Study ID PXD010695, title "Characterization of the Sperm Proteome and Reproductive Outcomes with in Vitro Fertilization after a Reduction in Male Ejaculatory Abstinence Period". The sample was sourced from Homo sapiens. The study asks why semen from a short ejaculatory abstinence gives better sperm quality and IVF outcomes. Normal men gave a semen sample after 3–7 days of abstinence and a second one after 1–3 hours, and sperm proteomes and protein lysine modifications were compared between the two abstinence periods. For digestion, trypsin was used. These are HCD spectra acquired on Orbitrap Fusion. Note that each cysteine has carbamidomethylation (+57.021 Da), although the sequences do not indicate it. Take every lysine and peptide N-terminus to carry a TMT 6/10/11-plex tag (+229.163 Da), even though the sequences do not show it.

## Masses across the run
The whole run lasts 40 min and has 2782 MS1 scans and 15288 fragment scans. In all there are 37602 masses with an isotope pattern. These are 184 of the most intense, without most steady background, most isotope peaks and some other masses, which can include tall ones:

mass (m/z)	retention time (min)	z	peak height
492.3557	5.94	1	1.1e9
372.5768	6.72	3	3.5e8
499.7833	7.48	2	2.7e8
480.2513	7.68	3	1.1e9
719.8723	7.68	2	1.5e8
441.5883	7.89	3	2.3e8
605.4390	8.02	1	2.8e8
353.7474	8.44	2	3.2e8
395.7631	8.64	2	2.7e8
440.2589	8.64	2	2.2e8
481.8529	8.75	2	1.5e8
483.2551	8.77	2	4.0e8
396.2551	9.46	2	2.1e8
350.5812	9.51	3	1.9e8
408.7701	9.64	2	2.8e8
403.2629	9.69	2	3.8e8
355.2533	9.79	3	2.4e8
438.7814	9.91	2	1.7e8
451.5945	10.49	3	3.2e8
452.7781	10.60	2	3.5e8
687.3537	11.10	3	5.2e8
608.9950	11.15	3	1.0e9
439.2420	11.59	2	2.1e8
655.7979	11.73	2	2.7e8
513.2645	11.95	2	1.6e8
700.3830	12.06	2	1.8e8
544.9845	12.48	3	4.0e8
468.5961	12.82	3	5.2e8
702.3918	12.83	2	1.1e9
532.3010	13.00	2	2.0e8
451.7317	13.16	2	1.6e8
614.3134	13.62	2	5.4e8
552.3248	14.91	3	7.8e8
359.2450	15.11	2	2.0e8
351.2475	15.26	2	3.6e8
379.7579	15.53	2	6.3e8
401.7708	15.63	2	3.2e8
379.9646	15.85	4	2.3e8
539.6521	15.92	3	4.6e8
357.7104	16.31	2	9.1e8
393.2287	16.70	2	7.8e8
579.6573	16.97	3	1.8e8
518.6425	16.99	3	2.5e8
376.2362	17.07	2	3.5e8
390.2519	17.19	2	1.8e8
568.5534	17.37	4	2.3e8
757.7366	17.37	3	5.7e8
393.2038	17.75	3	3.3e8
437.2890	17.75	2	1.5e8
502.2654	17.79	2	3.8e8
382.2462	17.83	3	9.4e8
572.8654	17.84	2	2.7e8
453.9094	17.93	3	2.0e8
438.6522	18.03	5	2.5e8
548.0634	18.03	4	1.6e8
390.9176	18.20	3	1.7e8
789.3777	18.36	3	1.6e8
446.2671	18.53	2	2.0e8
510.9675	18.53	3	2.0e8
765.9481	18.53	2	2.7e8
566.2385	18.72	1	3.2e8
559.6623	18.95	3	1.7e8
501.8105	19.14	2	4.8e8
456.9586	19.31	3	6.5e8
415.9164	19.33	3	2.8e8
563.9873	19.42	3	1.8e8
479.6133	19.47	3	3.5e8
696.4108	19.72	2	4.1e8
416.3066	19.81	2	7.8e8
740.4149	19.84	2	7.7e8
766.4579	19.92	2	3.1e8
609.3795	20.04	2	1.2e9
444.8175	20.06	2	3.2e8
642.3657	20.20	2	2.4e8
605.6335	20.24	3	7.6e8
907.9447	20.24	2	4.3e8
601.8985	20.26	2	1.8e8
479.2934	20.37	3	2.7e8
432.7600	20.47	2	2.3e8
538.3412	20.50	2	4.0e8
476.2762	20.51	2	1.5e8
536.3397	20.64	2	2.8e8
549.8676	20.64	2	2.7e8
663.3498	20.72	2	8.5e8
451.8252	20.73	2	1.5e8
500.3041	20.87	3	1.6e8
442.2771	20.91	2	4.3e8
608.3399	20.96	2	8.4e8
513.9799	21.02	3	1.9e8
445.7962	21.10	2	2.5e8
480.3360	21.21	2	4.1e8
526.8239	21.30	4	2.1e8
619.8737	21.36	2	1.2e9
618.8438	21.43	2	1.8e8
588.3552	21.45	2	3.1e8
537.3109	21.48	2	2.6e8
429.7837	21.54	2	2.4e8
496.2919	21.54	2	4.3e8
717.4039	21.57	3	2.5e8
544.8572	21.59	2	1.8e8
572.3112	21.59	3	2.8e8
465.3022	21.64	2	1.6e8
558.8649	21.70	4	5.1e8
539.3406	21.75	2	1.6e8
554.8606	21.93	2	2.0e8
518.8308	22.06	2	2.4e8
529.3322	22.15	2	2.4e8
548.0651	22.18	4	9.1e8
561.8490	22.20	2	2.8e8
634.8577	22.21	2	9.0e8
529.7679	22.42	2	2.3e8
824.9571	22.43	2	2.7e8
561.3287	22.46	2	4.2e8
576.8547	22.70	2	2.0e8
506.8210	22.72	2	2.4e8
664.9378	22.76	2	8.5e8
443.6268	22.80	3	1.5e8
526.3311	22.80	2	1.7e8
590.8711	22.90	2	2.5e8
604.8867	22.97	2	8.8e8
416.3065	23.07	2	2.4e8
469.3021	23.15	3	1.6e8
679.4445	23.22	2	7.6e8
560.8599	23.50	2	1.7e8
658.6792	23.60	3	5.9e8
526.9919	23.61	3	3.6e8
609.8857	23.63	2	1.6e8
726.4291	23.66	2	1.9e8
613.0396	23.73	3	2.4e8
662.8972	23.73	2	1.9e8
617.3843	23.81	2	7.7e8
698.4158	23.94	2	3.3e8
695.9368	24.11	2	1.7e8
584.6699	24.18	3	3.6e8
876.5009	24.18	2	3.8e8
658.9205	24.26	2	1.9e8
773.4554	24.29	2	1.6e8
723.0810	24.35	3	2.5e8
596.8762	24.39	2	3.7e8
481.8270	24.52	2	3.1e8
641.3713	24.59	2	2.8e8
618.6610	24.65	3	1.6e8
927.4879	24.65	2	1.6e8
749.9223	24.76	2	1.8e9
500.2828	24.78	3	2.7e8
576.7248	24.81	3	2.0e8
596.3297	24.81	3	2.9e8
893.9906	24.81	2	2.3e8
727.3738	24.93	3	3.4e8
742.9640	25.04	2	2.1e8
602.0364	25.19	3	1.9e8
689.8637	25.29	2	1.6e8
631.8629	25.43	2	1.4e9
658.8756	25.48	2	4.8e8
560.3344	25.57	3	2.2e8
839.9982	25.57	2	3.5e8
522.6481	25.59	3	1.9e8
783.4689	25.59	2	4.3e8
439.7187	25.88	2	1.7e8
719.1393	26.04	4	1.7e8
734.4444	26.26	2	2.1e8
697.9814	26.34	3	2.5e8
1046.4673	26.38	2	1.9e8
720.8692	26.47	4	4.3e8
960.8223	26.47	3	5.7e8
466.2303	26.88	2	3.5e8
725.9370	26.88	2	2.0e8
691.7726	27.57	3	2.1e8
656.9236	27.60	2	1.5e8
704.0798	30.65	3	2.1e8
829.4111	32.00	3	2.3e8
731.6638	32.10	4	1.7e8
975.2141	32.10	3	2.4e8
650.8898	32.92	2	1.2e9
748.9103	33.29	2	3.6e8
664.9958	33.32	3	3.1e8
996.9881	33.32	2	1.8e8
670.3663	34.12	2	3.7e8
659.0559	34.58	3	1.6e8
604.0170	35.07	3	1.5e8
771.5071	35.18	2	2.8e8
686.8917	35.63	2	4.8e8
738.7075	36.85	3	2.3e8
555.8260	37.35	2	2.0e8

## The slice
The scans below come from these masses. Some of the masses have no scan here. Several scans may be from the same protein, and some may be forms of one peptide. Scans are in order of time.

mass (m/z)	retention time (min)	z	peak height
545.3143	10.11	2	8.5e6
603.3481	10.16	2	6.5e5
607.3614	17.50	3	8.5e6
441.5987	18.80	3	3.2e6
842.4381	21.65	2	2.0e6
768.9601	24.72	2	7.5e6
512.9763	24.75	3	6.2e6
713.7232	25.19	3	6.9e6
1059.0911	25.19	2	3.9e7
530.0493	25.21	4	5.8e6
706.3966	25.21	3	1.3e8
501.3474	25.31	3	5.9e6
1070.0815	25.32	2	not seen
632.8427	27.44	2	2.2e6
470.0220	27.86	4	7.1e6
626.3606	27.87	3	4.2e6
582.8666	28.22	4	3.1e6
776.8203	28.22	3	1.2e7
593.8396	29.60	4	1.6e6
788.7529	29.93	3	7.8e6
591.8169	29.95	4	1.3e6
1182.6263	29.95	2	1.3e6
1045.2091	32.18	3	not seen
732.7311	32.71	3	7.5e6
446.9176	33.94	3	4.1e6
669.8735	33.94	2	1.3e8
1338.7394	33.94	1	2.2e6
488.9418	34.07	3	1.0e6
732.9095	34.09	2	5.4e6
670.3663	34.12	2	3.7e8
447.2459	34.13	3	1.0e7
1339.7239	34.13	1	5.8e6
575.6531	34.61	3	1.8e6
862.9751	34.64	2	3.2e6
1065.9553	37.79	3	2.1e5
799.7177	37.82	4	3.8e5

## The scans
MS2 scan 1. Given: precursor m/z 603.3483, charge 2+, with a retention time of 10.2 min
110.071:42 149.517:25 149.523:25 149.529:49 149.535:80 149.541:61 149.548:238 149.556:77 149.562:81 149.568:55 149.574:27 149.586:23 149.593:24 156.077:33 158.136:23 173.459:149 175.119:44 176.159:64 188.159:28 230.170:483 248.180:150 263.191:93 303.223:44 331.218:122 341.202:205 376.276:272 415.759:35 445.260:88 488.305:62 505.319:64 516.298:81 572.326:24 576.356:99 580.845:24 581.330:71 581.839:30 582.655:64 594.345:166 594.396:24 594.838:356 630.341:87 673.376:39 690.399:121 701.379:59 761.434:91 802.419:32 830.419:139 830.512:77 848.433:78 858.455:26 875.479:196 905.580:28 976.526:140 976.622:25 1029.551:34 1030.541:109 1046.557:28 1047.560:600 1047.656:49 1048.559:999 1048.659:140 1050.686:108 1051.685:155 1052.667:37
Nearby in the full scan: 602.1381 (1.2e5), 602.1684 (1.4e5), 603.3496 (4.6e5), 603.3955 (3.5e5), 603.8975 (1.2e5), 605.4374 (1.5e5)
Fragment annotation: y1+ +K at 376.28; y2+ +E at 505.32; y3+ +A at 576.36; y4+ +N at 690.40; y5+ +A at 761.43; y6+ +N at 875.48; b1+ +T at 331.22; b2+ +N at 445.26; b3+ +A at 516.30; b4+ +N at 630.34; b5+ +A at 701.38; b6+ +E at 830.42; y4-NH3+ at 673.38; y6-NH3+ at 858.46; a1+ at 303.22; a3+ at 488.31; parent-H2O++ at 594.35; parent-NH3++ at 594.84; whole tag at 230.17
Shortlist: {"TNANAEK": "99%"}
From: ATP-dependent RNA helicase DDX19B (DDX19B, Q9UMR2)

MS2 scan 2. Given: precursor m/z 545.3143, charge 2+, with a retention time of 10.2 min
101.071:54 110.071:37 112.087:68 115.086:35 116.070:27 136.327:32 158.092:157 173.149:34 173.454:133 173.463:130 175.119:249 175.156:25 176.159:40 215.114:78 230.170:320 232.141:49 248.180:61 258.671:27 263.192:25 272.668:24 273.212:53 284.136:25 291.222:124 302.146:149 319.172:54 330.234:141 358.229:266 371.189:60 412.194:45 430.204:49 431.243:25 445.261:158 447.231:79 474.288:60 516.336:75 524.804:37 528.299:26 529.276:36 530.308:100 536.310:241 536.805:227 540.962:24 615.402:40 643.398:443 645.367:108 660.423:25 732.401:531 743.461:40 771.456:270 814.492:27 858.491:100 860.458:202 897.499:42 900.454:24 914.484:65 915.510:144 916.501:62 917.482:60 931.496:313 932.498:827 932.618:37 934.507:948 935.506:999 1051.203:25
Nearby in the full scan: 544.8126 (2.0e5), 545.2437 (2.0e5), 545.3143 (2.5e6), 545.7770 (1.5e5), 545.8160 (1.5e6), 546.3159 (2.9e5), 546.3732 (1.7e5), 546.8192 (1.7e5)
Fragment annotation: y1+ +R at 175.12; y2+ +G at 232.14; y3+ +S at 319.17; y4+ +Q at 447.23; y6+ +VV at 645.37; y7+ +S at 732.40; b1+ +Q at 358.23; b2+ +S at 445.26; b4+ +VV at 643.40; b5+ +Q at 771.46; b6+ +S at 858.49; b7+ +G at 915.51; y1-NH3+ at 158.09; y2-NH3+ at 215.11; y3-NH3+ at 302.15; y4-NH3+ at 430.20; y5-NH3+ at 529.28; b7-H2O+ at 897.50; a1+ at 330.23; a3+ at 516.34; a4+ at 615.40; a5+ at 743.46; parent-H2O++ at 536.31; parent-NH3++ at 536.81; Q immonium at 101.07; R-NH3 immonium at 112.09; whole tag at 230.17
Shortlist: {"QSVVQSGR": "99%"}
From: Biorientation of chromosomes in cell division protein 1-like 2 (BOD1L2, Q8IYS8)

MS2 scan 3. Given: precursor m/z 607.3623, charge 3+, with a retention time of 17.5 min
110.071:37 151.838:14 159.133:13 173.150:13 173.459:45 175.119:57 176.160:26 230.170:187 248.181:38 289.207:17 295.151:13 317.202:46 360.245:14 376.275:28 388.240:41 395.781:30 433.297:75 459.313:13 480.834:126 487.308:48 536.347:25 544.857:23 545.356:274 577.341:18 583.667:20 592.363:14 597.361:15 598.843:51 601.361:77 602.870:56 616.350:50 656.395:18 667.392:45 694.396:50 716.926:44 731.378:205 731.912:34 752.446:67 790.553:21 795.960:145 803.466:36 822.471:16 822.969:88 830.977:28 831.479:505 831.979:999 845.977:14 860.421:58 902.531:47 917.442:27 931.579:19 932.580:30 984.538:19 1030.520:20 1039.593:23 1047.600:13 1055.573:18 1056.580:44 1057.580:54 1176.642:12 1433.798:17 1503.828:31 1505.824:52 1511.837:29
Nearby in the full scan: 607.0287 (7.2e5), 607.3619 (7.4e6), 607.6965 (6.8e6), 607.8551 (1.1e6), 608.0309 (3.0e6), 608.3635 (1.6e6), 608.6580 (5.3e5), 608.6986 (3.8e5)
Fragment annotation: y1+ +K at 376.28; y2+ +G at 433.30; y3+ +K at 790.55; y3++ at 395.78; y5++ +GL at 480.83; y6++ +E at 545.36; y7++ +D at 602.87; y8++ +E at 667.39; y9++ +V at 716.93; y10++ +A at 752.45; b1+ +S at 317.20; b2+ +A at 388.24; b3+ +V at 487.31; b4+ +E at 616.35; b5+ +D at 731.38; b6+ +E at 860.42; b7+ +G at 917.44; b8+ +L at 1030.52; b9++ +K at 694.40; y6-H2O++ at 536.35; a1+ at 289.21; a2+ at 360.25; a3+ at 459.31; parent-H2O+++ at 601.36; whole tag at 230.17
Shortlist: {"SAVEDEGLKGK": "99%"}
From: Heat shock 70 kDa protein 1A (HSPA1A, P0DMV8)

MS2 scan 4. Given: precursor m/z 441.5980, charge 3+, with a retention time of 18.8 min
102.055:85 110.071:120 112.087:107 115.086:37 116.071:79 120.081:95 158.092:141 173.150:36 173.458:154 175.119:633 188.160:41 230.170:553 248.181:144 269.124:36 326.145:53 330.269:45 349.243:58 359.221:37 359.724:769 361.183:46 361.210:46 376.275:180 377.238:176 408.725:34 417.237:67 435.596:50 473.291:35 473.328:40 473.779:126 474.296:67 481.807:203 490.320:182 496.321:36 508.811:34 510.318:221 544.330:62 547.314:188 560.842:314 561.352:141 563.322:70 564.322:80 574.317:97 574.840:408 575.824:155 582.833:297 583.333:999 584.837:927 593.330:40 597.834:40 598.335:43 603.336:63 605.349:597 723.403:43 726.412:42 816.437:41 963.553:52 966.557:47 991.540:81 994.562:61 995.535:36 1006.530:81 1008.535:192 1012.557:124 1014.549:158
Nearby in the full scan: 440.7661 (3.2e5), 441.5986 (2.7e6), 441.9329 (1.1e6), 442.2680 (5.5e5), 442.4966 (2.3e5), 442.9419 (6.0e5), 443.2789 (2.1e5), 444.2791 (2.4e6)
Fragment annotation: y1+ +R at 175.12; y3+ +GE at 361.18; y4++ +K at 359.72; y5++ +D at 417.24; y6++ +L at 473.78; b1+ +F at 377.24; b2+ +L at 490.32; b3+ +D at 605.35; b4++ +K at 481.81; b5++ +G at 510.32; b6++ +E at 574.84; y1-NH3+ at 158.09; y5-NH3+ at 816.44; y5-NH3++ at 408.73; b4-NH3++ at 473.29; a1+ at 349.24; parent-H2O+++ at 435.60; internal KGE at 544.33; E immonium at 102.06; R-NH3 immonium at 112.09; F immonium at 120.08; whole tag at 230.17
Shortlist: {"FLDKGER": "99%"}
From: Diamine oxidase [copper-containing] (AOC1, P19801)

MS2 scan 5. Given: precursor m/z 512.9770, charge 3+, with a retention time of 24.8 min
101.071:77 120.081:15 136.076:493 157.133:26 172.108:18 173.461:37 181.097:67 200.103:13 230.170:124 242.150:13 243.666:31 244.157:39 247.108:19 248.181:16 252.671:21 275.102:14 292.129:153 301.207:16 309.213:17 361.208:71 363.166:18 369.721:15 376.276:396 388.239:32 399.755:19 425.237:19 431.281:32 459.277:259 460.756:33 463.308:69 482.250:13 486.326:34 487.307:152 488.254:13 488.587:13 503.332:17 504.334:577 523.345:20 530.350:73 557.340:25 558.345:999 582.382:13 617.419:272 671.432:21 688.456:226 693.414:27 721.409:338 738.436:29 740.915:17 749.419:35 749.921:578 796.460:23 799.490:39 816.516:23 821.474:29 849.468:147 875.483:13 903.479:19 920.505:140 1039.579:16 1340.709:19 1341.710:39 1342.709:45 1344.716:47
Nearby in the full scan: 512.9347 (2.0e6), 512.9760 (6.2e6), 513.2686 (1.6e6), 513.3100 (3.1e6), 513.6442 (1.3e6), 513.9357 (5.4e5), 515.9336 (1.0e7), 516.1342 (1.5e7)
Fragment annotation: y1+ +K at 376.28; y2+ +Q at 504.33; y2++ at 252.67; y3+ +L at 617.42; y3++ at 309.21; y4+ +A at 688.46; y5+ +Q at 816.52; b1+ +A at 301.21; b2+ +S at 388.24; b3+ +A at 459.28; b4+ +V at 558.35; b5+ +Y at 721.41; b6+ +Q at 849.47; b7+ +A at 920.51; y2-H2O+ at 486.33; y2-NH3+ at 487.31; y2-NH3++ at 244.16; y4-NH3+ at 671.43; y5-NH3+ at 799.49; b7-NH3+ at 903.48; a3+ at 431.28; a4+ at 530.35; a5+ at 693.41; a6+ at 821.47; internal QA-CO at 172.11; internal QA at 200.10; internal LQ at 242.15; internal YQ at 292.13; internal YQA at 363.17; Q immonium at 101.07; Y immonium at 136.08; whole tag at 230.17
Shortlist: {"ASAVYQALQK": "99%"}
From: Lysophospholipase-like protein 1 (LYPLAL1, Q5VWZ2)

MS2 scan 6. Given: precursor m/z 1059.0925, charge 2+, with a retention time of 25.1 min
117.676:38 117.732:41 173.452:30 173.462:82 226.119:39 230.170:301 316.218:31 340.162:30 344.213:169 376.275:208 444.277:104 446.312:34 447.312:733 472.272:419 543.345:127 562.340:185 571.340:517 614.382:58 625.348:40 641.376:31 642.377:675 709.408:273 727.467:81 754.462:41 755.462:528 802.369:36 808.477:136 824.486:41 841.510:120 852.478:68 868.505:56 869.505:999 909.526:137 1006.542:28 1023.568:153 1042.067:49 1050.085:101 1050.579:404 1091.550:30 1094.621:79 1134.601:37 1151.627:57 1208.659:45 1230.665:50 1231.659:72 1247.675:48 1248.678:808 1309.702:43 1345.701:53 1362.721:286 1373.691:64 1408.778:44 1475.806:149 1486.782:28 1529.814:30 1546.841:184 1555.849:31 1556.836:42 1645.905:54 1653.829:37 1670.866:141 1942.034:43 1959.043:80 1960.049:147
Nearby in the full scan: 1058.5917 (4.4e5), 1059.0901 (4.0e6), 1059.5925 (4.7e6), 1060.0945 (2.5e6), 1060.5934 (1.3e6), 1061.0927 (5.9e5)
Fragment annotation: y1+ +K at 376.28; y2+ +A at 447.31; y3+ +D at 562.34; y4+ +F at 709.41; y5+ +V at 808.48; y6+ +T at 909.53; y7+ +N at 1023.57; y8+ +Q at 1151.63; y9+ +P at 1248.68; y10+ +N at 1362.72; y11+ +L at 1475.81; y12+ +A at 1546.84; y13+ +V at 1645.91; b1+ +N at 344.21; b2+ +Q at 472.27; b3+ +V at 571.34; b4+ +A at 642.38; b5+ +L at 755.46; b6+ +N at 869.51; b8+ +PQ at 1094.62; b9+ +N at 1208.66; b10+ +T at 1309.70; b11+ +V at 1408.78; b12+ +F at 1555.85; b13+ +D at 1670.87; y7-NH3+ at 1006.54; y8-NH3+ at 1134.60; y9-H2O+ at 1230.67; y9-NH3+ at 1231.66; y10-NH3+ at 1345.70; y12-NH3+ at 1529.81; b4-NH3+ at 625.35; b6-NH3+ at 852.48; b13-NH3+ at 1653.83; a1+ at 316.22; a2+ at 444.28; a3+ at 543.35; a4+ at 614.38; a5+ at 727.47; a6+ at 841.51; parent-H2O++ at 1050.09; parent-NH3++ at 1050.58; internal PQ at 226.12; internal NPQ at 340.16; whole tag at 230.17
Shortlist: {"NQVALNPQNTVFDAK": "99%"}
From: Heat shock 70 kDa protein 1A (HSPA1A, P0DMV8)

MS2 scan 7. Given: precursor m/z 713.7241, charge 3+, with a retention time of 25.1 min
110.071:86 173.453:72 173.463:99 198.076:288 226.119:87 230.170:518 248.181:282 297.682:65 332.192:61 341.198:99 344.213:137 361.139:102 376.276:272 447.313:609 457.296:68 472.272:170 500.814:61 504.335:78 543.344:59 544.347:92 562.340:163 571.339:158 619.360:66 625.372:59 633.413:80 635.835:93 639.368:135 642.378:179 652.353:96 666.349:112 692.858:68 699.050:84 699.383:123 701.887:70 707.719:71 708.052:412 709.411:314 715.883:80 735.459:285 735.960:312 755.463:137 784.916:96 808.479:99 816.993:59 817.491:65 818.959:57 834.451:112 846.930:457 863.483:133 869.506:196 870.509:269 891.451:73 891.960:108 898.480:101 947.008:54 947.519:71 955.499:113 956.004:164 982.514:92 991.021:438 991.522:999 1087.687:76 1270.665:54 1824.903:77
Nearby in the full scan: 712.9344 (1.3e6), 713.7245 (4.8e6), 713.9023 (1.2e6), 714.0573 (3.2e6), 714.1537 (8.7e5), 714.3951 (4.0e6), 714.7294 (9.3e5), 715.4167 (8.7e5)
Fragment annotation: none
Shortlist: unassigned

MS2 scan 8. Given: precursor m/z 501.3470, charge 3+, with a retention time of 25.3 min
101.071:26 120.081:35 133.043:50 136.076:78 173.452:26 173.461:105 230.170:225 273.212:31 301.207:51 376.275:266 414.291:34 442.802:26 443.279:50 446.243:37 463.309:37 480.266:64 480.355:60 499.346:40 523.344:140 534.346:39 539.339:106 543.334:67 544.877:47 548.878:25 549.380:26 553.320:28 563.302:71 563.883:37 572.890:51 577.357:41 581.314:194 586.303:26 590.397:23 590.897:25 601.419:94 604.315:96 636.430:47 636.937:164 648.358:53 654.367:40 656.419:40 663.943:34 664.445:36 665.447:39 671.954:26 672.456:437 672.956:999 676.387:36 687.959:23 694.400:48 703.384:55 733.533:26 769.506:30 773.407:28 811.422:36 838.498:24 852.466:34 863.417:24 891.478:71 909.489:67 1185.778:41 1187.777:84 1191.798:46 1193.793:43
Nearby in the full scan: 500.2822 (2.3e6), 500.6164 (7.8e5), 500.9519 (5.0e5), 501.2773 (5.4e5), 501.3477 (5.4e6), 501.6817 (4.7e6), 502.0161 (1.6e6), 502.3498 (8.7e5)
Fragment annotation: y1+ +K at 376.28; y2+ +K at 733.53; y4++ +LL at 480.36; y5++ +E at 544.88; y6++ +L at 601.42; b1+ +A at 301.21; b2+ +L at 414.29; b3+ +E at 543.33; b4+ +L at 656.42; b5+ +L at 769.51; b6++ +K at 563.88; a1+ at 273.21; whole tag at 230.17
Shortlist: {"ALELLKK": "80%", "AIELLKK": "10%", "ALELIKK": "10%"}
Leucine and isoleucine cannot be told apart here.
From: Interferon-induced protein with tetratricopeptide repeats 5 (IFIT5, Q13325) (or a close relative)
Probably co-isolated: TEGSVCLFK (3+), giving y2+ at 523.34; b4+ at 604.32; y3+ at 636.43; b5+ at 703.38; b6+ at 863.42

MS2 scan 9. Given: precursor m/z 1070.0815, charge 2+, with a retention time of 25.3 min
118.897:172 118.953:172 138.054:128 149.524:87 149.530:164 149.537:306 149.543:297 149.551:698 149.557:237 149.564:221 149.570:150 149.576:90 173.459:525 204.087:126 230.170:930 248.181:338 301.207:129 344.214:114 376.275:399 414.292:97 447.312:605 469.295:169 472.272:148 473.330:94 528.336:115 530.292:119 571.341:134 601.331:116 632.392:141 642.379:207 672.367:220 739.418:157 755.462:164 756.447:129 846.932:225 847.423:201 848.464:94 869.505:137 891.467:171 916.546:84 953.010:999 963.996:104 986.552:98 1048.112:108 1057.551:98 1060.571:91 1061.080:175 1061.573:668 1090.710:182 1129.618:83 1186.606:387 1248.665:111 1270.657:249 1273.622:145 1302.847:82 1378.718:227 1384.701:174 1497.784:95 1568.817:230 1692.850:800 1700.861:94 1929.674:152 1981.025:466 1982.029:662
Against scan 6, this peptide measures about 21.98 Da heavier. The peaks in common include scan 6's b1+, b2+, b3+, b4+, b5+, b6+, y1+ and y2+. Moved by the same mass: that scan's b13+ to 1692.85, y9+ to 1270.66, y10+ to 1384.70, y11+ to 1497.78, y12+ to 1568.82.
Fragment annotation: y1+ +K at 376.28; y2+ +A at 447.31; y9+ at 1270.66; y10+ +N at 1384.70; y11+ +L at 1497.78; y12+ +A at 1568.82; b1+ +N at 344.21; b2+ +Q at 472.27; b3+ +V at 571.34; b4+ +A at 642.38; b5+ +L at 755.46; b6+ +N at 869.51; b13+ at 1692.85; parent-H2O++ at 1061.08; parent-NH3++ at 1061.57; whole tag at 230.17
Shortlist: {"NQVALNPQNTVFDAK with a sodium ion in place of a proton (+21.982 Da); the site is not settled": "90%"}
From: Heat shock 70 kDa protein 1A (HSPA1A, P0DMV8)

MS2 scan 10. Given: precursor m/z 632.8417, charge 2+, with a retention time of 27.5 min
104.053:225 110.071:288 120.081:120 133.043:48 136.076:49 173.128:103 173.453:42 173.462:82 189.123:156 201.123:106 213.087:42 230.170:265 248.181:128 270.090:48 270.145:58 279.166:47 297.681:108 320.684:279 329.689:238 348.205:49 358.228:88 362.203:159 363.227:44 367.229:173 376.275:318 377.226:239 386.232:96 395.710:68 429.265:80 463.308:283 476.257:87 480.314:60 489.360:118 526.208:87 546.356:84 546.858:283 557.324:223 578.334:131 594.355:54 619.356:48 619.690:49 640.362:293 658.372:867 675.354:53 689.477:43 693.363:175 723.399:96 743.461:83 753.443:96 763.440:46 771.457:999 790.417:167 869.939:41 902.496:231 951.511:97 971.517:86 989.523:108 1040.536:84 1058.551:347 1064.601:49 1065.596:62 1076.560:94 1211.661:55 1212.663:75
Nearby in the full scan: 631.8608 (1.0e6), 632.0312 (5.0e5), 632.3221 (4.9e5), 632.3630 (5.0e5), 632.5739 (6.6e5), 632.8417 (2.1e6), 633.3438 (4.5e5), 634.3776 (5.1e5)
Fragment annotation: y2+ +LG at 189.12; b1+ +Q at 358.23; b2+ +A at 429.27; b3+ +Q at 557.32; b4+ +T at 658.37; b5+ +L at 771.46; b6+ +M at 902.50; b7+ +S at 989.52; b8+ +S at 1076.56; b4-H2O+ at 640.36; b5-H2O+ at 753.44; b7-H2O+ at 971.52; b8-H2O+ at 1058.55; a5+ at 743.46; internal SL-CO at 173.13; internal SL at 201.12; M immonium at 104.05; whole tag at 230.17
Shortlist: {"QAQTLMSSLG": "99%"}
From: COMM domain-containing protein 4 (COMMD4, Q9H0A8)

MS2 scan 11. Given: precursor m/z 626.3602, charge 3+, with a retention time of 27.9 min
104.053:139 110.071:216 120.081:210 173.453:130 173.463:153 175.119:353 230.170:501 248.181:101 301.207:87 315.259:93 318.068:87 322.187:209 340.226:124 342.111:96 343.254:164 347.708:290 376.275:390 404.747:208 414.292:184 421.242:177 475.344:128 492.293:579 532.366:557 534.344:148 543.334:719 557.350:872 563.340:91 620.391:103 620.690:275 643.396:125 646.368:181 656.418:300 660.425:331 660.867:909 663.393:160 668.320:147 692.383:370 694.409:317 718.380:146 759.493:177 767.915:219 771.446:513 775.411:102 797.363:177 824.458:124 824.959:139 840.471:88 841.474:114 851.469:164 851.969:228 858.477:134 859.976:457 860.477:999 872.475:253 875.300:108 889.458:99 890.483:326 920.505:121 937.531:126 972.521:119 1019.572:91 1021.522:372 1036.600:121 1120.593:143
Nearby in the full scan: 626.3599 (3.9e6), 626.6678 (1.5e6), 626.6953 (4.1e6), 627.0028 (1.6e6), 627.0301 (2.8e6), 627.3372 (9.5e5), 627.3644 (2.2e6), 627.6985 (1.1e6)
Fragment annotation: y1+ +R at 175.12; y3++ +FK at 340.23; y4++ +E at 404.75; y5+ +E at 937.53; y6+ +V at 1036.60; y8++ +HF at 660.87; y9++ +N(deam) at 718.38; y10++ +V at 767.92; b1+ +L at 343.25; b3+ +VN(deam) at 557.35; b4+ +H at 694.41; b4++ at 347.71; b5+ +F at 841.47; b5++ at 421.24; y5-NH3+ at 920.51; y6-NH3+ at 1019.57; b5-NH3+ at 824.46; a1+ at 315.26; parent-NH3+++ at 620.69; H immonium at 110.07; F immonium at 120.08; whole tag at 230.17
Shortlist: {"LVN(deam)HFVEEFKR": "99%"}
From: Heat shock 70 kDa protein 1A (HSPA1A, P0DMV8)

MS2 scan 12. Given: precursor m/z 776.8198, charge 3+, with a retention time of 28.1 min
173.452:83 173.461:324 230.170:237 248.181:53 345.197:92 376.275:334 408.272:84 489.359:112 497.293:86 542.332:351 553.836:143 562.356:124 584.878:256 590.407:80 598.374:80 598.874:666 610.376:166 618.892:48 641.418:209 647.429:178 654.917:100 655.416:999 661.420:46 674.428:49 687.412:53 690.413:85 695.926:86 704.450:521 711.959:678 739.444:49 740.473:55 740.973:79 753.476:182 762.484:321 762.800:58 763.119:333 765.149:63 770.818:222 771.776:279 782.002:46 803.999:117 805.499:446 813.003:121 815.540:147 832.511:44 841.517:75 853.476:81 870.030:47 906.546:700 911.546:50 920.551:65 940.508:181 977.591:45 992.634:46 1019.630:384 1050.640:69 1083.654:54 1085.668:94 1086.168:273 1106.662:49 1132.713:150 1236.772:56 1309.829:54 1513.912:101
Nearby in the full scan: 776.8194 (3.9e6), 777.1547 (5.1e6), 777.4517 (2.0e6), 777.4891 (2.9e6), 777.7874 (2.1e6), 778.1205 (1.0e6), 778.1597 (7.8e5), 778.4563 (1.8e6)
Fragment annotation: y1+ +K at 376.28; y2+ +L at 489.36; y3+ +T at 590.41; y4+ +G at 647.43; y5+ +G at 704.45; y6+ +T at 805.50; y7+ +T at 906.55; y8+ +L at 1019.63; y9+ +L at 1132.71; y13+ at 1513.91; y15++ +IK at 992.63; b1+ +D at 345.20; b3+ +IK at 815.54; b3++ at 408.27; b6+ +PGN at 1083.65; b6++ at 542.33; b7++ +L at 598.87; b8+ +L at 1309.83; b8++ at 655.42; b9++ +L at 711.96; b10++ +T at 762.48; b11++ +T at 813.00; b12++ +G at 841.52; b13++ +G at 870.03; b14++ +T at 920.55; b10-H2O++ at 753.48; b11-H2O++ at 804.00; b12-H2O++ at 832.51; b14-H2O++ at 911.55; parent-H2O+++ at 770.82; whole tag at 230.17
Shortlist: {"DIKPGNLLLTTGGTLK": "99%"}
From: Serine/threonine-protein kinase STK11 (STK11, Q15831)

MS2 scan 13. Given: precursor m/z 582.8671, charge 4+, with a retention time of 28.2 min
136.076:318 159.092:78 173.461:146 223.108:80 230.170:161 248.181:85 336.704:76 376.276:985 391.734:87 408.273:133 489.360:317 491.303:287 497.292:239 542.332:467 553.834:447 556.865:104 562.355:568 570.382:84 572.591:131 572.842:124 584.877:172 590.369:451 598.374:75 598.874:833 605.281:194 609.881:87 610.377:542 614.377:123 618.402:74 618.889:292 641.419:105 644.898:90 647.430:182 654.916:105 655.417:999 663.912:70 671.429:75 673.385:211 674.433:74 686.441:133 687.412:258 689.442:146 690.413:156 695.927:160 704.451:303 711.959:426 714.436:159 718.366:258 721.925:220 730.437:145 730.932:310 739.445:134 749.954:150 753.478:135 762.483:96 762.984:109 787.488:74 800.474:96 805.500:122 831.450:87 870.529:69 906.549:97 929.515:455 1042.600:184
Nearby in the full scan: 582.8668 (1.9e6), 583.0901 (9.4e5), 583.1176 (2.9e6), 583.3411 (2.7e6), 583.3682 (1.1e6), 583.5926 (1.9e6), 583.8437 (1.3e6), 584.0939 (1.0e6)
The same neutral mass as scan 12, in a different charge state and at about the same time. Shared peaks include that scan's b9++, b10++, y1+, y2+, y4+, y5+, y6+ and y7+.
Fragment annotation: y1+ +K at 376.28; y2+ +L at 489.36; y4+ +GT at 647.43; y5+ +G at 704.45; y6+ +T at 805.50; y7+ +T at 906.55; b3++ +DIK at 408.27; b6++ +PGN at 542.33; b7++ +L at 598.87; b8++ +L at 655.42; b9++ +L at 711.96; b10++ +T at 762.48; y5-H2O+ at 686.44; y6-H2O+ at 787.49; b10-H2O++ at 753.48; whole tag at 230.17; b10++ 13C at 762.98
Shortlist: {"DIKPGNLLLTTGGTLK": "99%"}
From: Serine/threonine-protein kinase STK11 (STK11, Q15831)

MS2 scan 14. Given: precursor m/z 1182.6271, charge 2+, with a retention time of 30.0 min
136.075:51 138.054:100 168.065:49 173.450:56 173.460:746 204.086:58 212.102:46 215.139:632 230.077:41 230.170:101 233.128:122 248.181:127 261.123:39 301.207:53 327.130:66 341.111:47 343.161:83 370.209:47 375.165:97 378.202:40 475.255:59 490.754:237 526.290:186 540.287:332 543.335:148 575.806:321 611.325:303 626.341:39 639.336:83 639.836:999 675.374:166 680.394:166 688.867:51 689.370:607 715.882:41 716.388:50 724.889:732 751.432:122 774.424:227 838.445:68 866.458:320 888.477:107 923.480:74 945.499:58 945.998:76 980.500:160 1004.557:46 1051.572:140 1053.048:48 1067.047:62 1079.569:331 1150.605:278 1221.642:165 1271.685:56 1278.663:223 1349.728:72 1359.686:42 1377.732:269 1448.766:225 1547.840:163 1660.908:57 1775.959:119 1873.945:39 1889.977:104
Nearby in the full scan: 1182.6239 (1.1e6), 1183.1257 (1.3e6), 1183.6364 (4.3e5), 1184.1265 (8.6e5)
Fragment annotation: y2+ +PV at 215.14; y3+ +Y at 378.20; y4+ +P at 475.26; b1+ +A at 301.21; b3+ +IE at 543.34; b4+ +H at 680.39; b5+ +A at 751.43; b6+ +D at 866.46; b7+ +G at 923.48; b8+ +G at 980.50; b9+ +V at 1079.57; b10+ +A at 1150.61; b11+ +A at 1221.64; b11++ at 611.33; b12+ +G at 1278.66; b12++ at 639.84; b13+ +V at 1377.73; b13++ at 689.37; b14+ +A at 1448.77; b14++ at 724.89; b15+ +V at 1547.84; b15++ at 774.42; b16+ +L at 1660.91; b17+ +D at 1775.96; b17++ at 888.48; b18+ +N at 1889.98; b18++ at 945.50; b14-H2O++ at 715.88; b20-NH3++ at 1067.05; a9+ at 1051.57; internal NP at 212.10; internal DN at 230.08; internal PY-CO at 233.13; internal PY at 261.12; internal DNP at 327.13; internal LDN at 343.16; internal NPY at 375.17; Y immonium at 136.08; whole tag at 230.17; b14-H2O++ 13C at 716.39; b18++ 13C at 946.00
Shortlist: {"AIEHADGGVAAGVAVLDNPYPV": "99%"}
From: Glutathione synthetase (GSS, P48637)

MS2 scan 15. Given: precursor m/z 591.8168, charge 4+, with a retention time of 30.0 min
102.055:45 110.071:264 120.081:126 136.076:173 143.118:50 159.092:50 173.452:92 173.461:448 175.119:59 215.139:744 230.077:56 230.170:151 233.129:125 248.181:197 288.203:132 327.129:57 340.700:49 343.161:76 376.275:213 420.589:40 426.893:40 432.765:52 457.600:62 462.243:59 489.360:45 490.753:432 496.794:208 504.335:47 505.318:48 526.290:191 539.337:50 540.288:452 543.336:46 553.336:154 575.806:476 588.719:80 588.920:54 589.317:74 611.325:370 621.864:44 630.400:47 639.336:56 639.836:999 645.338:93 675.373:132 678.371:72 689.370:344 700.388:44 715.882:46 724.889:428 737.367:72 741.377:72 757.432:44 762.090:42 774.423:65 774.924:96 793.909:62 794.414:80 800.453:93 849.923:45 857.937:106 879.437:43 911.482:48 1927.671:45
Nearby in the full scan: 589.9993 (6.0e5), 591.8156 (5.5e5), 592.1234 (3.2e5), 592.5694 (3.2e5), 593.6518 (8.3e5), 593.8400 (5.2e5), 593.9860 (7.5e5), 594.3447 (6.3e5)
The same neutral mass as scan 14, in a different charge state and at about the same time. Recurring here: that scan's b3+, b11++, b12++, b13++, b14++, b15++ and y2+.
Fragment annotation: y2+ +PV at 215.14; b3+ +AIE at 543.34; b4++ +H at 340.70; b7++ +ADG at 462.24; b8++ +G at 490.75; b9++ +V at 540.29; b10++ +A at 575.81; b11++ +A at 611.33; b12++ +G at 639.84; b13++ +V at 689.37; b14++ +A at 724.89; b15++ +V at 774.42; b14-H2O++ at 715.88; internal DN at 230.08; internal DNP at 327.13; internal LDN at 343.16; E immonium at 102.06; H immonium at 110.07; Y immonium at 136.08; whole tag at 230.17; b15++ 13C at 774.92
Shortlist: {"AIEHADGGVAAGVAVLDNPYPV": "99%"}
From: Glutathione synthetase (GSS, P48637)

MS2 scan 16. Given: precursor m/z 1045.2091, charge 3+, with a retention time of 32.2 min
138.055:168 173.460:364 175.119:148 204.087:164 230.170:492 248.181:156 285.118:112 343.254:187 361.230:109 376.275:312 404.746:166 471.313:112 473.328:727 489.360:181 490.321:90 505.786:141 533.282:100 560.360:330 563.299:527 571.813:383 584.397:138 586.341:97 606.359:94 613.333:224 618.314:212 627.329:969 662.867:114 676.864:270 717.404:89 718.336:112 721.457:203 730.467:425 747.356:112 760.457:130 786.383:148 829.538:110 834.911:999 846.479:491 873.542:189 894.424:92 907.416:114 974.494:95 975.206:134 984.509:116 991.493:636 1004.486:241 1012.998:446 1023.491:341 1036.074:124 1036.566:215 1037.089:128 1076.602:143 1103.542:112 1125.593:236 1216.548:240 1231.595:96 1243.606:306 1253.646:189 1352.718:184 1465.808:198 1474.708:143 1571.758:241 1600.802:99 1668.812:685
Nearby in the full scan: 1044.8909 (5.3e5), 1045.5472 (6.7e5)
Fragment annotation: y1+ +R at 175.12; y4+ +TWA at 533.28; y6+ +AI at 717.40; y9+ +EEQ at 1103.54; y10+ +Q at 1231.60; y12+ +GW at 1474.71; y13+ +P at 1571.76; y13++ at 786.38; y14+ +P at 1668.81; y14++ at 834.91; b1+ +L at 343.25; b2+ +Q at 471.31; b3+ +I at 584.40; b4+ +H at 721.46; b4++ at 361.23; b5++ +S at 404.75; b7++ +MA at 505.79; b8+ +D at 1125.59; b8++ at 563.30; b9+ +Q at 1253.65; b9++ at 627.33; b10+ +V at 1352.72; b10++ at 676.86; b11+ +L at 1465.81; whole tag at 230.17
Shortlist: {"LQIHSMADQVLPPGWQEEQAITWAR": "99%"}
From: Diamine oxidase [copper-containing] (AOC1, P19801)

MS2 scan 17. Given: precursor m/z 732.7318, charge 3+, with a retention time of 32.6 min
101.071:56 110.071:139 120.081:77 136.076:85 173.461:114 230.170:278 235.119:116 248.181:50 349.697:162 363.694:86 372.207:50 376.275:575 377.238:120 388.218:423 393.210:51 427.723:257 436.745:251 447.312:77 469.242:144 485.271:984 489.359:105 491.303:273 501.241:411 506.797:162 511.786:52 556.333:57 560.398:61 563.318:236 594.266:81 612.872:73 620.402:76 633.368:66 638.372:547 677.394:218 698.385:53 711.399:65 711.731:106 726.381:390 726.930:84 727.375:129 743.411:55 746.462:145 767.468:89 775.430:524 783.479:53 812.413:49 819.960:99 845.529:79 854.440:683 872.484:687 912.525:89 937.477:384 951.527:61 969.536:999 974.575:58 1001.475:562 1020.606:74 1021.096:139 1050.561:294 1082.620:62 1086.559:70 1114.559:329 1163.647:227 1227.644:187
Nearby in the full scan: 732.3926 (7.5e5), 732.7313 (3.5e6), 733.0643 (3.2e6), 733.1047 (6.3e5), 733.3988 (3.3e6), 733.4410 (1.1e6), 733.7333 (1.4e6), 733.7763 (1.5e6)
Fragment annotation: y1+ +K at 376.28; y2+ +D at 491.30; y3+ +F at 638.37; y4+ +H at 775.43; y4++ at 388.22; y5+ +P at 872.48; y5++ at 436.75; y6+ +P at 969.54; y6++ at 485.27; y7+ +L at 1082.62; b1+ +F at 377.24; b2+ +W at 563.32; b3+ +Y at 726.38; b4+ +Q at 854.44; b5+ +M(ox) at 1001.48; b6+ +I at 1114.56; b7+ +L at 1227.64; y6-H2O+ at 951.53; b5-CH4SO+ at 937.48; b6-CH4SO+ at 1050.56; b7-CH4SO+ at 1163.65; a3+ at 698.39; a6+ at 1086.56; parent-CH4SO+++ at 711.40; internal PH at 235.12; internal PPHFD at 594.27; Q immonium at 101.07; H immonium at 110.07; F immonium at 120.08; Y immonium at 136.08; whole tag at 230.17; parent-CH4SO+++ 13C at 711.73
Shortlist: {"FWYQM(ox)ILPPHFDK": "99%"}
From: Dipeptidyl peptidase 4 (DPP4, P27487)
Probably co-isolated: FYKDVLEVGELAK (3+), giving y2+ at 447.31; y3+ at 560.40; y5+ at 746.46; y6+ at 845.53; y7+ at 974.58

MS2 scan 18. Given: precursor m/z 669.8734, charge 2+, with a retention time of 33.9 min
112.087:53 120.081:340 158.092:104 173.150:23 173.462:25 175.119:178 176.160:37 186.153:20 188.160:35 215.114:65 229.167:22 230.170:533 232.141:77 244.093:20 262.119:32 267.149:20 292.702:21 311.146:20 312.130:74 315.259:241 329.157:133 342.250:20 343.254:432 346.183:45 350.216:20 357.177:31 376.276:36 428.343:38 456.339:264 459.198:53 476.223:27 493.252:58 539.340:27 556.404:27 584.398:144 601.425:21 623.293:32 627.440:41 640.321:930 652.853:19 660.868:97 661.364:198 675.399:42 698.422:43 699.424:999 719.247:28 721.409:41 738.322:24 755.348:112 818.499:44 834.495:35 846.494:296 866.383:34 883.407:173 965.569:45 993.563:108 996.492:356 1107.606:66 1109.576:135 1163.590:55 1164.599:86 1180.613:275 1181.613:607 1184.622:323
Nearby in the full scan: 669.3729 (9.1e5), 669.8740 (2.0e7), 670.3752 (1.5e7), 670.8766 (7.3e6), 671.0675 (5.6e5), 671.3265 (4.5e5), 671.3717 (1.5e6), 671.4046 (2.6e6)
Fragment annotation: y1+ +R at 175.12; y2+ +G at 232.14; y3+ +N at 346.18; y4+ +F at 493.25; y5+ +F at 640.32; y6+ +D at 755.35; y7+ +Q at 883.41; y8+ +L at 996.49; b1+ +L at 343.25; b2+ +L at 456.34; b3+ +Q at 584.40; b4+ +D at 699.42; b5+ +F at 846.49; b6+ +F at 993.56; b7+ +N at 1107.61; y1-NH3+ at 158.09; y2-NH3+ at 215.11; y3-NH3+ at 329.16; y4-NH3+ at 476.22; y5-NH3+ at 623.29; y6-NH3+ at 738.32; y7-NH3+ at 866.38; a1+ at 315.26; a2+ at 428.34; a3+ at 556.40; a5+ at 818.50; a6+ at 965.57; parent-H2O++ at 660.87; parent-NH3++ at 661.36; internal QD at 244.09; internal FN at 262.12; internal LQD at 357.18; R-NH3 immonium at 112.09; F immonium at 120.08; whole tag at 230.17
Shortlist: {"LLQDFFNGR": "99%"}
From: Heat shock 70 kDa protein 1A (HSPA1A, P0DMV8)

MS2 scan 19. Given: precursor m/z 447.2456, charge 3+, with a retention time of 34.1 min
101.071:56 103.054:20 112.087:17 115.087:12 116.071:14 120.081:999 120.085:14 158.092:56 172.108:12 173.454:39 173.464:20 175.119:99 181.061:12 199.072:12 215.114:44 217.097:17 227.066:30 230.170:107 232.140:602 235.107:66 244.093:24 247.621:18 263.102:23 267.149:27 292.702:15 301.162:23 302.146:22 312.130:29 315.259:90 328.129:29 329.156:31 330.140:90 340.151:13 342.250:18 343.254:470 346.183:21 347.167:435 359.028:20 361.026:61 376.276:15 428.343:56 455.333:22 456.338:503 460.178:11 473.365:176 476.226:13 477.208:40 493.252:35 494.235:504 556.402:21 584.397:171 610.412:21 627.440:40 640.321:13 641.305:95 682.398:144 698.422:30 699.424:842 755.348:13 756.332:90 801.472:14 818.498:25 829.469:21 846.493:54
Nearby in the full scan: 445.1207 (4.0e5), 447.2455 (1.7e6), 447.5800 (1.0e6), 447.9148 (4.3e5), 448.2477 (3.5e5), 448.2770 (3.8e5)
Against scan 18, the neutral mass is about 0.98 Da heavier. Shared peaks include scan 18's b1+, b2+, b3+, b4+, b5+, y1+ and y2+. Shifted by that mass: that scan's y3+ to 347.17, y4+ to 494.24, y5+ to 641.31, y6+ to 756.33.
Fragment annotation: y1+ +R at 175.12; y2+ +G at 232.14; y3+ +N(deam) at 347.17; y4+ +F at 494.24; y4++ at 247.62; y5+ +F at 641.31; y6+ +D at 756.33; b1+ +L at 343.25; b2+ +L at 456.34; b3+ +Q at 584.40; b4+ +D at 699.42; b5+ +F at 846.49; y1-NH3+ at 158.09; y2-NH3+ at 215.11; y3-H2O+ at 329.16; y3-NH3+ at 330.14; y4-H2O+ at 476.23; y4-NH3+ at 477.21; b4-NH3+ at 682.40; b5-NH3+ at 829.47; a1+ at 315.26; a2+ at 428.34; a3+ at 556.40; a5+ at 818.50; internal DF-CO at 235.11; internal QD at 244.09; internal DF at 263.10; Q immonium at 101.07; R-NH3 immonium at 112.09; F immonium at 120.08; whole tag at 230.17
Shortlist: {"LLQDFFN(deam)GR": "99%"}
From: Heat shock 70 kDa protein 1A (HSPA1A, P0DMV8)

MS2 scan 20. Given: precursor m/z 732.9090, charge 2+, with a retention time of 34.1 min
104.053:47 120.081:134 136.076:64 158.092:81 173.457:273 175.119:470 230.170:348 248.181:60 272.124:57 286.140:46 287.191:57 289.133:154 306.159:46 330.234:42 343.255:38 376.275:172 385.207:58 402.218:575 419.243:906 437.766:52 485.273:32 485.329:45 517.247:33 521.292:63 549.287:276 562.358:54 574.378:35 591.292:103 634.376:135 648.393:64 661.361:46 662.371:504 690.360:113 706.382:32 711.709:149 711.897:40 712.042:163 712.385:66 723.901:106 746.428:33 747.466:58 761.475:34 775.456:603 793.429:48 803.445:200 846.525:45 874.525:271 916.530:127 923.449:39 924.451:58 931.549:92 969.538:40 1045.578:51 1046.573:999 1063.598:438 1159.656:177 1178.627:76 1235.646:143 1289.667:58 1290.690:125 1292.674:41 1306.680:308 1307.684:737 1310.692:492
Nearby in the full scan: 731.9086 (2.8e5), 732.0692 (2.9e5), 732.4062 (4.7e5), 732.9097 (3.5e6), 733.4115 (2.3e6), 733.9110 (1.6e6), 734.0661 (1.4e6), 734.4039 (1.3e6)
Fragment annotation: y1+ +R at 175.12; y2+ +M at 306.16; y3+ +L at 419.24; y5+ +GD at 591.29; y6+ +V at 690.36; y7+ +L at 803.45; y8+ +I at 916.53; y9+ +F at 1063.60; y10+ +D at 1178.63; b1+ +G at 287.19; b2+ +D at 402.22; b3+ +F at 549.29; b4+ +I at 662.37; b5+ +L at 775.46; b6+ +V at 874.53; b7+ +G at 931.55; b8+ +D at 1046.57; b9+ +L at 1159.66; b10+ +M at 1290.69; y1-NH3+ at 158.09; y2-NH3+ at 289.13; y4-NH3+ at 517.25; y9-H2O+ at 1045.58; a3+ at 521.29; a4+ at 634.38; a6+ at 846.53; parent-H2O++ at 723.90; internal VGD at 272.12; internal GDL at 286.14; internal LVGD at 385.21; M immonium at 104.05; F immonium at 120.08; whole tag at 230.17
Shortlist: {"GDFILVGDLMR": "99%"}
From: DNA damage-binding protein 1 (DDB1, Q16531)

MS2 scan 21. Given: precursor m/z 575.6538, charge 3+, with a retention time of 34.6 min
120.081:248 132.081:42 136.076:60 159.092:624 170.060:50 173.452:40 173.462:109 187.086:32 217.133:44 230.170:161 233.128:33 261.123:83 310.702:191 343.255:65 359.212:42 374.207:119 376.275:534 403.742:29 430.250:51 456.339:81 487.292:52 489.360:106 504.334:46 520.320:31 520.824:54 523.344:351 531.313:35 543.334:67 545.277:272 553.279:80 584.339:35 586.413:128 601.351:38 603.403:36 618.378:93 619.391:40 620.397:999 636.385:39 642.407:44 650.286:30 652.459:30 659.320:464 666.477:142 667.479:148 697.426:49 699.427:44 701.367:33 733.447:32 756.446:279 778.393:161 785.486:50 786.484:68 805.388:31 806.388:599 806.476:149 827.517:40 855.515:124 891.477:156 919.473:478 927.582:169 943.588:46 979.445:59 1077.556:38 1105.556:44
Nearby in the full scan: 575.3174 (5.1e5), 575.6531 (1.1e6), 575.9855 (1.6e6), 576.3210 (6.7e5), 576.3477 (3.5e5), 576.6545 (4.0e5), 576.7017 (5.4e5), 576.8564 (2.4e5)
Fragment annotation: y1+ +K at 376.28; y2+ +F at 523.34; y3+ +P at 620.40; y3++ at 310.70; y4+ +W at 806.48; y4++ at 403.74; b1+ +E at 359.21; b2+ +A at 430.25; b3+ +N(deam) at 545.28; b4+ +N at 659.32; b5+ +F at 806.39; b6+ +L at 919.47; b7+ +W at 1105.56; a5+ at 778.39; a6+ at 891.48; a7+ at 1077.56; F immonium at 120.08; W immonium at 159.09; whole tag at 230.17
Shortlist: {"EAN(deam)NFLWPFK": "98%"}
From: Large ribosomal subunit protein uL30 (RPL7, P18124)

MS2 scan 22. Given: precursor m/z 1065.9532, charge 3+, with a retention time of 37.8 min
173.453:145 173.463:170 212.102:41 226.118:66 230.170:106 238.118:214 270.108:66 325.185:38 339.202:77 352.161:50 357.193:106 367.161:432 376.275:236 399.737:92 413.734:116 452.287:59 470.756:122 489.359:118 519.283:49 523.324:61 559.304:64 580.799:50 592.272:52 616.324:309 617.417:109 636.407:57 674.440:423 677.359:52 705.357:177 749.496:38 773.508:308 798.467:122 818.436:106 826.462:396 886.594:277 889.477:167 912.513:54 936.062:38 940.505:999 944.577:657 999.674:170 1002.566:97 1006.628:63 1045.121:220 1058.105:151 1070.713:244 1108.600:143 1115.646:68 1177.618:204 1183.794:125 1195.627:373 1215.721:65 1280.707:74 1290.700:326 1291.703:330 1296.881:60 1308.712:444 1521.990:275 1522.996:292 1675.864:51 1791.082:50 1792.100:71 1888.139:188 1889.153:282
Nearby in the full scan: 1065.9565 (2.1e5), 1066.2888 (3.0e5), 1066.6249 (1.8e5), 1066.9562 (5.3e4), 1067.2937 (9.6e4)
Fragment annotation: y1+ +K at 376.28; y2+ +L at 489.36; y3+ +Q at 617.42; y4+ +G at 674.44; y5+ +V at 773.51; y6+ +I at 886.59; y7+ +I at 999.67; y8+ +A at 1070.71; y9+ +I at 1183.79; y10+ +L at 1296.88; y12+ +PQ at 1521.99; y15+ +PGD at 1791.08; y16+ +P at 1888.14; y16++ at 944.58; b5+ at 559.30; b6+ +G at 616.32; b8+ +PI at 826.46; b9+ +N at 940.51; b11+ +PA at 1108.60; b12+ +S at 1195.63; b13+ +L at 1308.71; y16-NH3++ at 936.06; b12-H2O+ at 1177.62; b13-H2O+ at 1290.70; a8+ at 798.47; a9+ at 912.51; a13+ at 1280.71; internal NP at 212.10; internal PQ at 226.12; internal PGD at 270.11; internal PIN at 325.19; internal PQL at 339.20; internal PPGD at 367.16; internal PQLI at 452.29; internal PQLIA at 523.32; internal PPGDPQ at 592.27; internal PQLIAI at 636.41; whole tag at 230.17; b13-H2O+ 13C at 1291.70; y12+ 13C at 1523.00; y15+ 13C at 1792.10; y16+ 13C at 1889.15
Shortlist: {"ASGGGGPINPASLPPGDPQLIAIIVGQLK": "99%"}
From: Biorientation of chromosomes in cell division protein 1-like 2 (BOD1L2, Q8IYS8)

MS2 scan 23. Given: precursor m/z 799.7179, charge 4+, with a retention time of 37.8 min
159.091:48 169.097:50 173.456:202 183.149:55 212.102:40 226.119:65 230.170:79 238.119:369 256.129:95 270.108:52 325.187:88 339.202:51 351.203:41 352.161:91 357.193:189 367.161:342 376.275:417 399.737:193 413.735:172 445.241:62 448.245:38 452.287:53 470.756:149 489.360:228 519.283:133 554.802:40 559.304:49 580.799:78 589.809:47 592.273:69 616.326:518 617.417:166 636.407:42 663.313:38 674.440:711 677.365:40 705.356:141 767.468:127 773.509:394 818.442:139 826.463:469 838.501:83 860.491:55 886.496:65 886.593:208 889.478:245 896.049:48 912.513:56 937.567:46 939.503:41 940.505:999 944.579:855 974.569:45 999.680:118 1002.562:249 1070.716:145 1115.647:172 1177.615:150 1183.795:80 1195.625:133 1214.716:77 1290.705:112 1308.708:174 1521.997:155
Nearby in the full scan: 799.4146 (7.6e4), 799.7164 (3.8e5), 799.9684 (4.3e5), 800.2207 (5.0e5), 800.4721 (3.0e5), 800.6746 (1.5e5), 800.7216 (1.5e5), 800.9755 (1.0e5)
Same neutral mass as scan 22, at another charge and at about the same time. Recurring here: that scan's y4+, y5+, y6+, y7+, y8+, y9+, y12+ and y16++.
Fragment annotation: y1+ +K at 376.28; y2+ +L at 489.36; y3+ +Q at 617.42; y4+ +G at 674.44; y5+ +V at 773.51; y6+ +I at 886.59; y7+ +I at 999.68; y8+ +A at 1070.72; y9+ +I at 1183.80; y12+ +PQL at 1522.00; y15++ +PGD at 896.05; y16++ +P at 944.58; b5+ at 559.30; b6+ +G at 616.33; b8+ +PI at 826.46; b9+ +N at 940.51; b12+ +PAS at 1195.63; b13+ +L at 1308.71; b12-H2O+ at 1177.62; b13-H2O+ at 1290.71; a9+ at 912.51; internal PA at 169.10; internal NP at 212.10; internal PQ at 226.12; internal PAS-H2O at 238.12; internal PAS at 256.13; internal PGD at 270.11; internal PIN at 325.19; internal PQL at 339.20; internal PPGD at 367.16; internal PQLI at 452.29; internal PPGDPQ at 592.27; internal PQLIAI at 636.41; whole tag at 230.17
Shortlist: {"ASGGGGPINPASLPPGDPQLIAIIVGQLK": "99%"}
From: Biorientation of chromosomes in cell division protein 1-like 2 (BOD1L2, Q8IYS8)

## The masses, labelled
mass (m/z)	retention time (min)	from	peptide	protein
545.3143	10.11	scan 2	QSVVQSGR	BOD1L2
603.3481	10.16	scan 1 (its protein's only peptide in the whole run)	TNANAEK	DDX19B (rests on one peptide)
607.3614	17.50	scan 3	SAVEDEGLKGK	HSPA1A
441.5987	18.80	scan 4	FLDKGER	AOC1
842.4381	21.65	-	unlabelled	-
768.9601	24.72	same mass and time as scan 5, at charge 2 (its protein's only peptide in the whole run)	ASAVYQALQK	LYPLAL1 (rests on one peptide)
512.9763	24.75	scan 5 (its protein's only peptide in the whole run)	ASAVYQALQK	LYPLAL1 (rests on one peptide)
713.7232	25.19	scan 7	unlabelled	-
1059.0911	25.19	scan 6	NQVALNPQNTVFDAK	HSPA1A
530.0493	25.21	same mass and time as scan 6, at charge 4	NQVALNPQNTVFDAK	HSPA1A
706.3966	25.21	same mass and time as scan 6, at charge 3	NQVALNPQNTVFDAK	HSPA1A
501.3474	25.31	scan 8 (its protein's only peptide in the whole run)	ALELLKK (I or L uncertain)	IFIT5 (or a close relative) (rests on one peptide)
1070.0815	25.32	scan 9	NQVALNPQNTVFDAK + a sodium ion in place of a proton (+21.982 Da) (site open)	HSPA1A
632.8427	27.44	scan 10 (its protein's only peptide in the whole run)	QAQTLMSSLG	COMMD4 (rests on one peptide)
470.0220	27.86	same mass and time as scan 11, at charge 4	LVN(deam)HFVEEFKR	HSPA1A
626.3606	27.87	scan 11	LVN(deam)HFVEEFKR	HSPA1A
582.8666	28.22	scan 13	DIKPGNLLLTTGGTLK	STK11
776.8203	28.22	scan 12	DIKPGNLLLTTGGTLK	STK11
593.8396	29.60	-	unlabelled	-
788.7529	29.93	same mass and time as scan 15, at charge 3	AIEHADGGVAAGVAVLDNPYPV	GSS
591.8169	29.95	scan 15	AIEHADGGVAAGVAVLDNPYPV	GSS
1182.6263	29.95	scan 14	AIEHADGGVAAGVAVLDNPYPV	GSS
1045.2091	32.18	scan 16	LQIHSMADQVLPPGWQEEQAITWAR	AOC1
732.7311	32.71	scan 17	FWYQM(ox)ILPPHFDK	DPP4
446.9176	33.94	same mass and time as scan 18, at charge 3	LLQDFFNGR	HSPA1A
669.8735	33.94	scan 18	LLQDFFNGR	HSPA1A
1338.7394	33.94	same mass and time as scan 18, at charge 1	LLQDFFNGR	HSPA1A
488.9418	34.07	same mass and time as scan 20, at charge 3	GDFILVGDLMR	DDB1
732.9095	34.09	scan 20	GDFILVGDLMR	DDB1
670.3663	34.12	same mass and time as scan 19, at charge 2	LLQDFFN(deam)GR	HSPA1A
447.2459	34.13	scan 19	LLQDFFN(deam)GR	HSPA1A
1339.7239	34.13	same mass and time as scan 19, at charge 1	LLQDFFN(deam)GR	HSPA1A
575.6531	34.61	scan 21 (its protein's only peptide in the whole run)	EAN(deam)NFLWPFK	RPL7 (rests on one peptide)
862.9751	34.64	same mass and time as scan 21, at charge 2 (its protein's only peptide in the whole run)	EAN(deam)NFLWPFK	RPL7 (rests on one peptide)
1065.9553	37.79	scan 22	ASGGGGPINPASLPPGDPQLIAIIVGQLK	BOD1L2
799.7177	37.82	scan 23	ASGGGGPINPASLPPGDPQLIAIIVGQLK	BOD1L2

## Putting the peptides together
- Scans 2, 22 and 23: 2 peptides of Biorientation of chromosomes in cell division protein 1-like 2 (BOD1L2, Q8IYS8). These scans cover residues 19-47 and 104-111 of its 172 residues.
- Scans 3, 6, 9, 11, 18 and 19: 4 peptides of Heat shock 70 kDa protein 1A (HSPA1A, P0DMV8). These scans cover residues 57-71, 237-247, 349-357 and 551-561 of its 641 residues.
- Scans 4 and 16: 2 peptides of Diamine oxidase [copper-containing] (AOC1, P19801). These scans cover residues 85-91 and 595-619 of its 751 residues.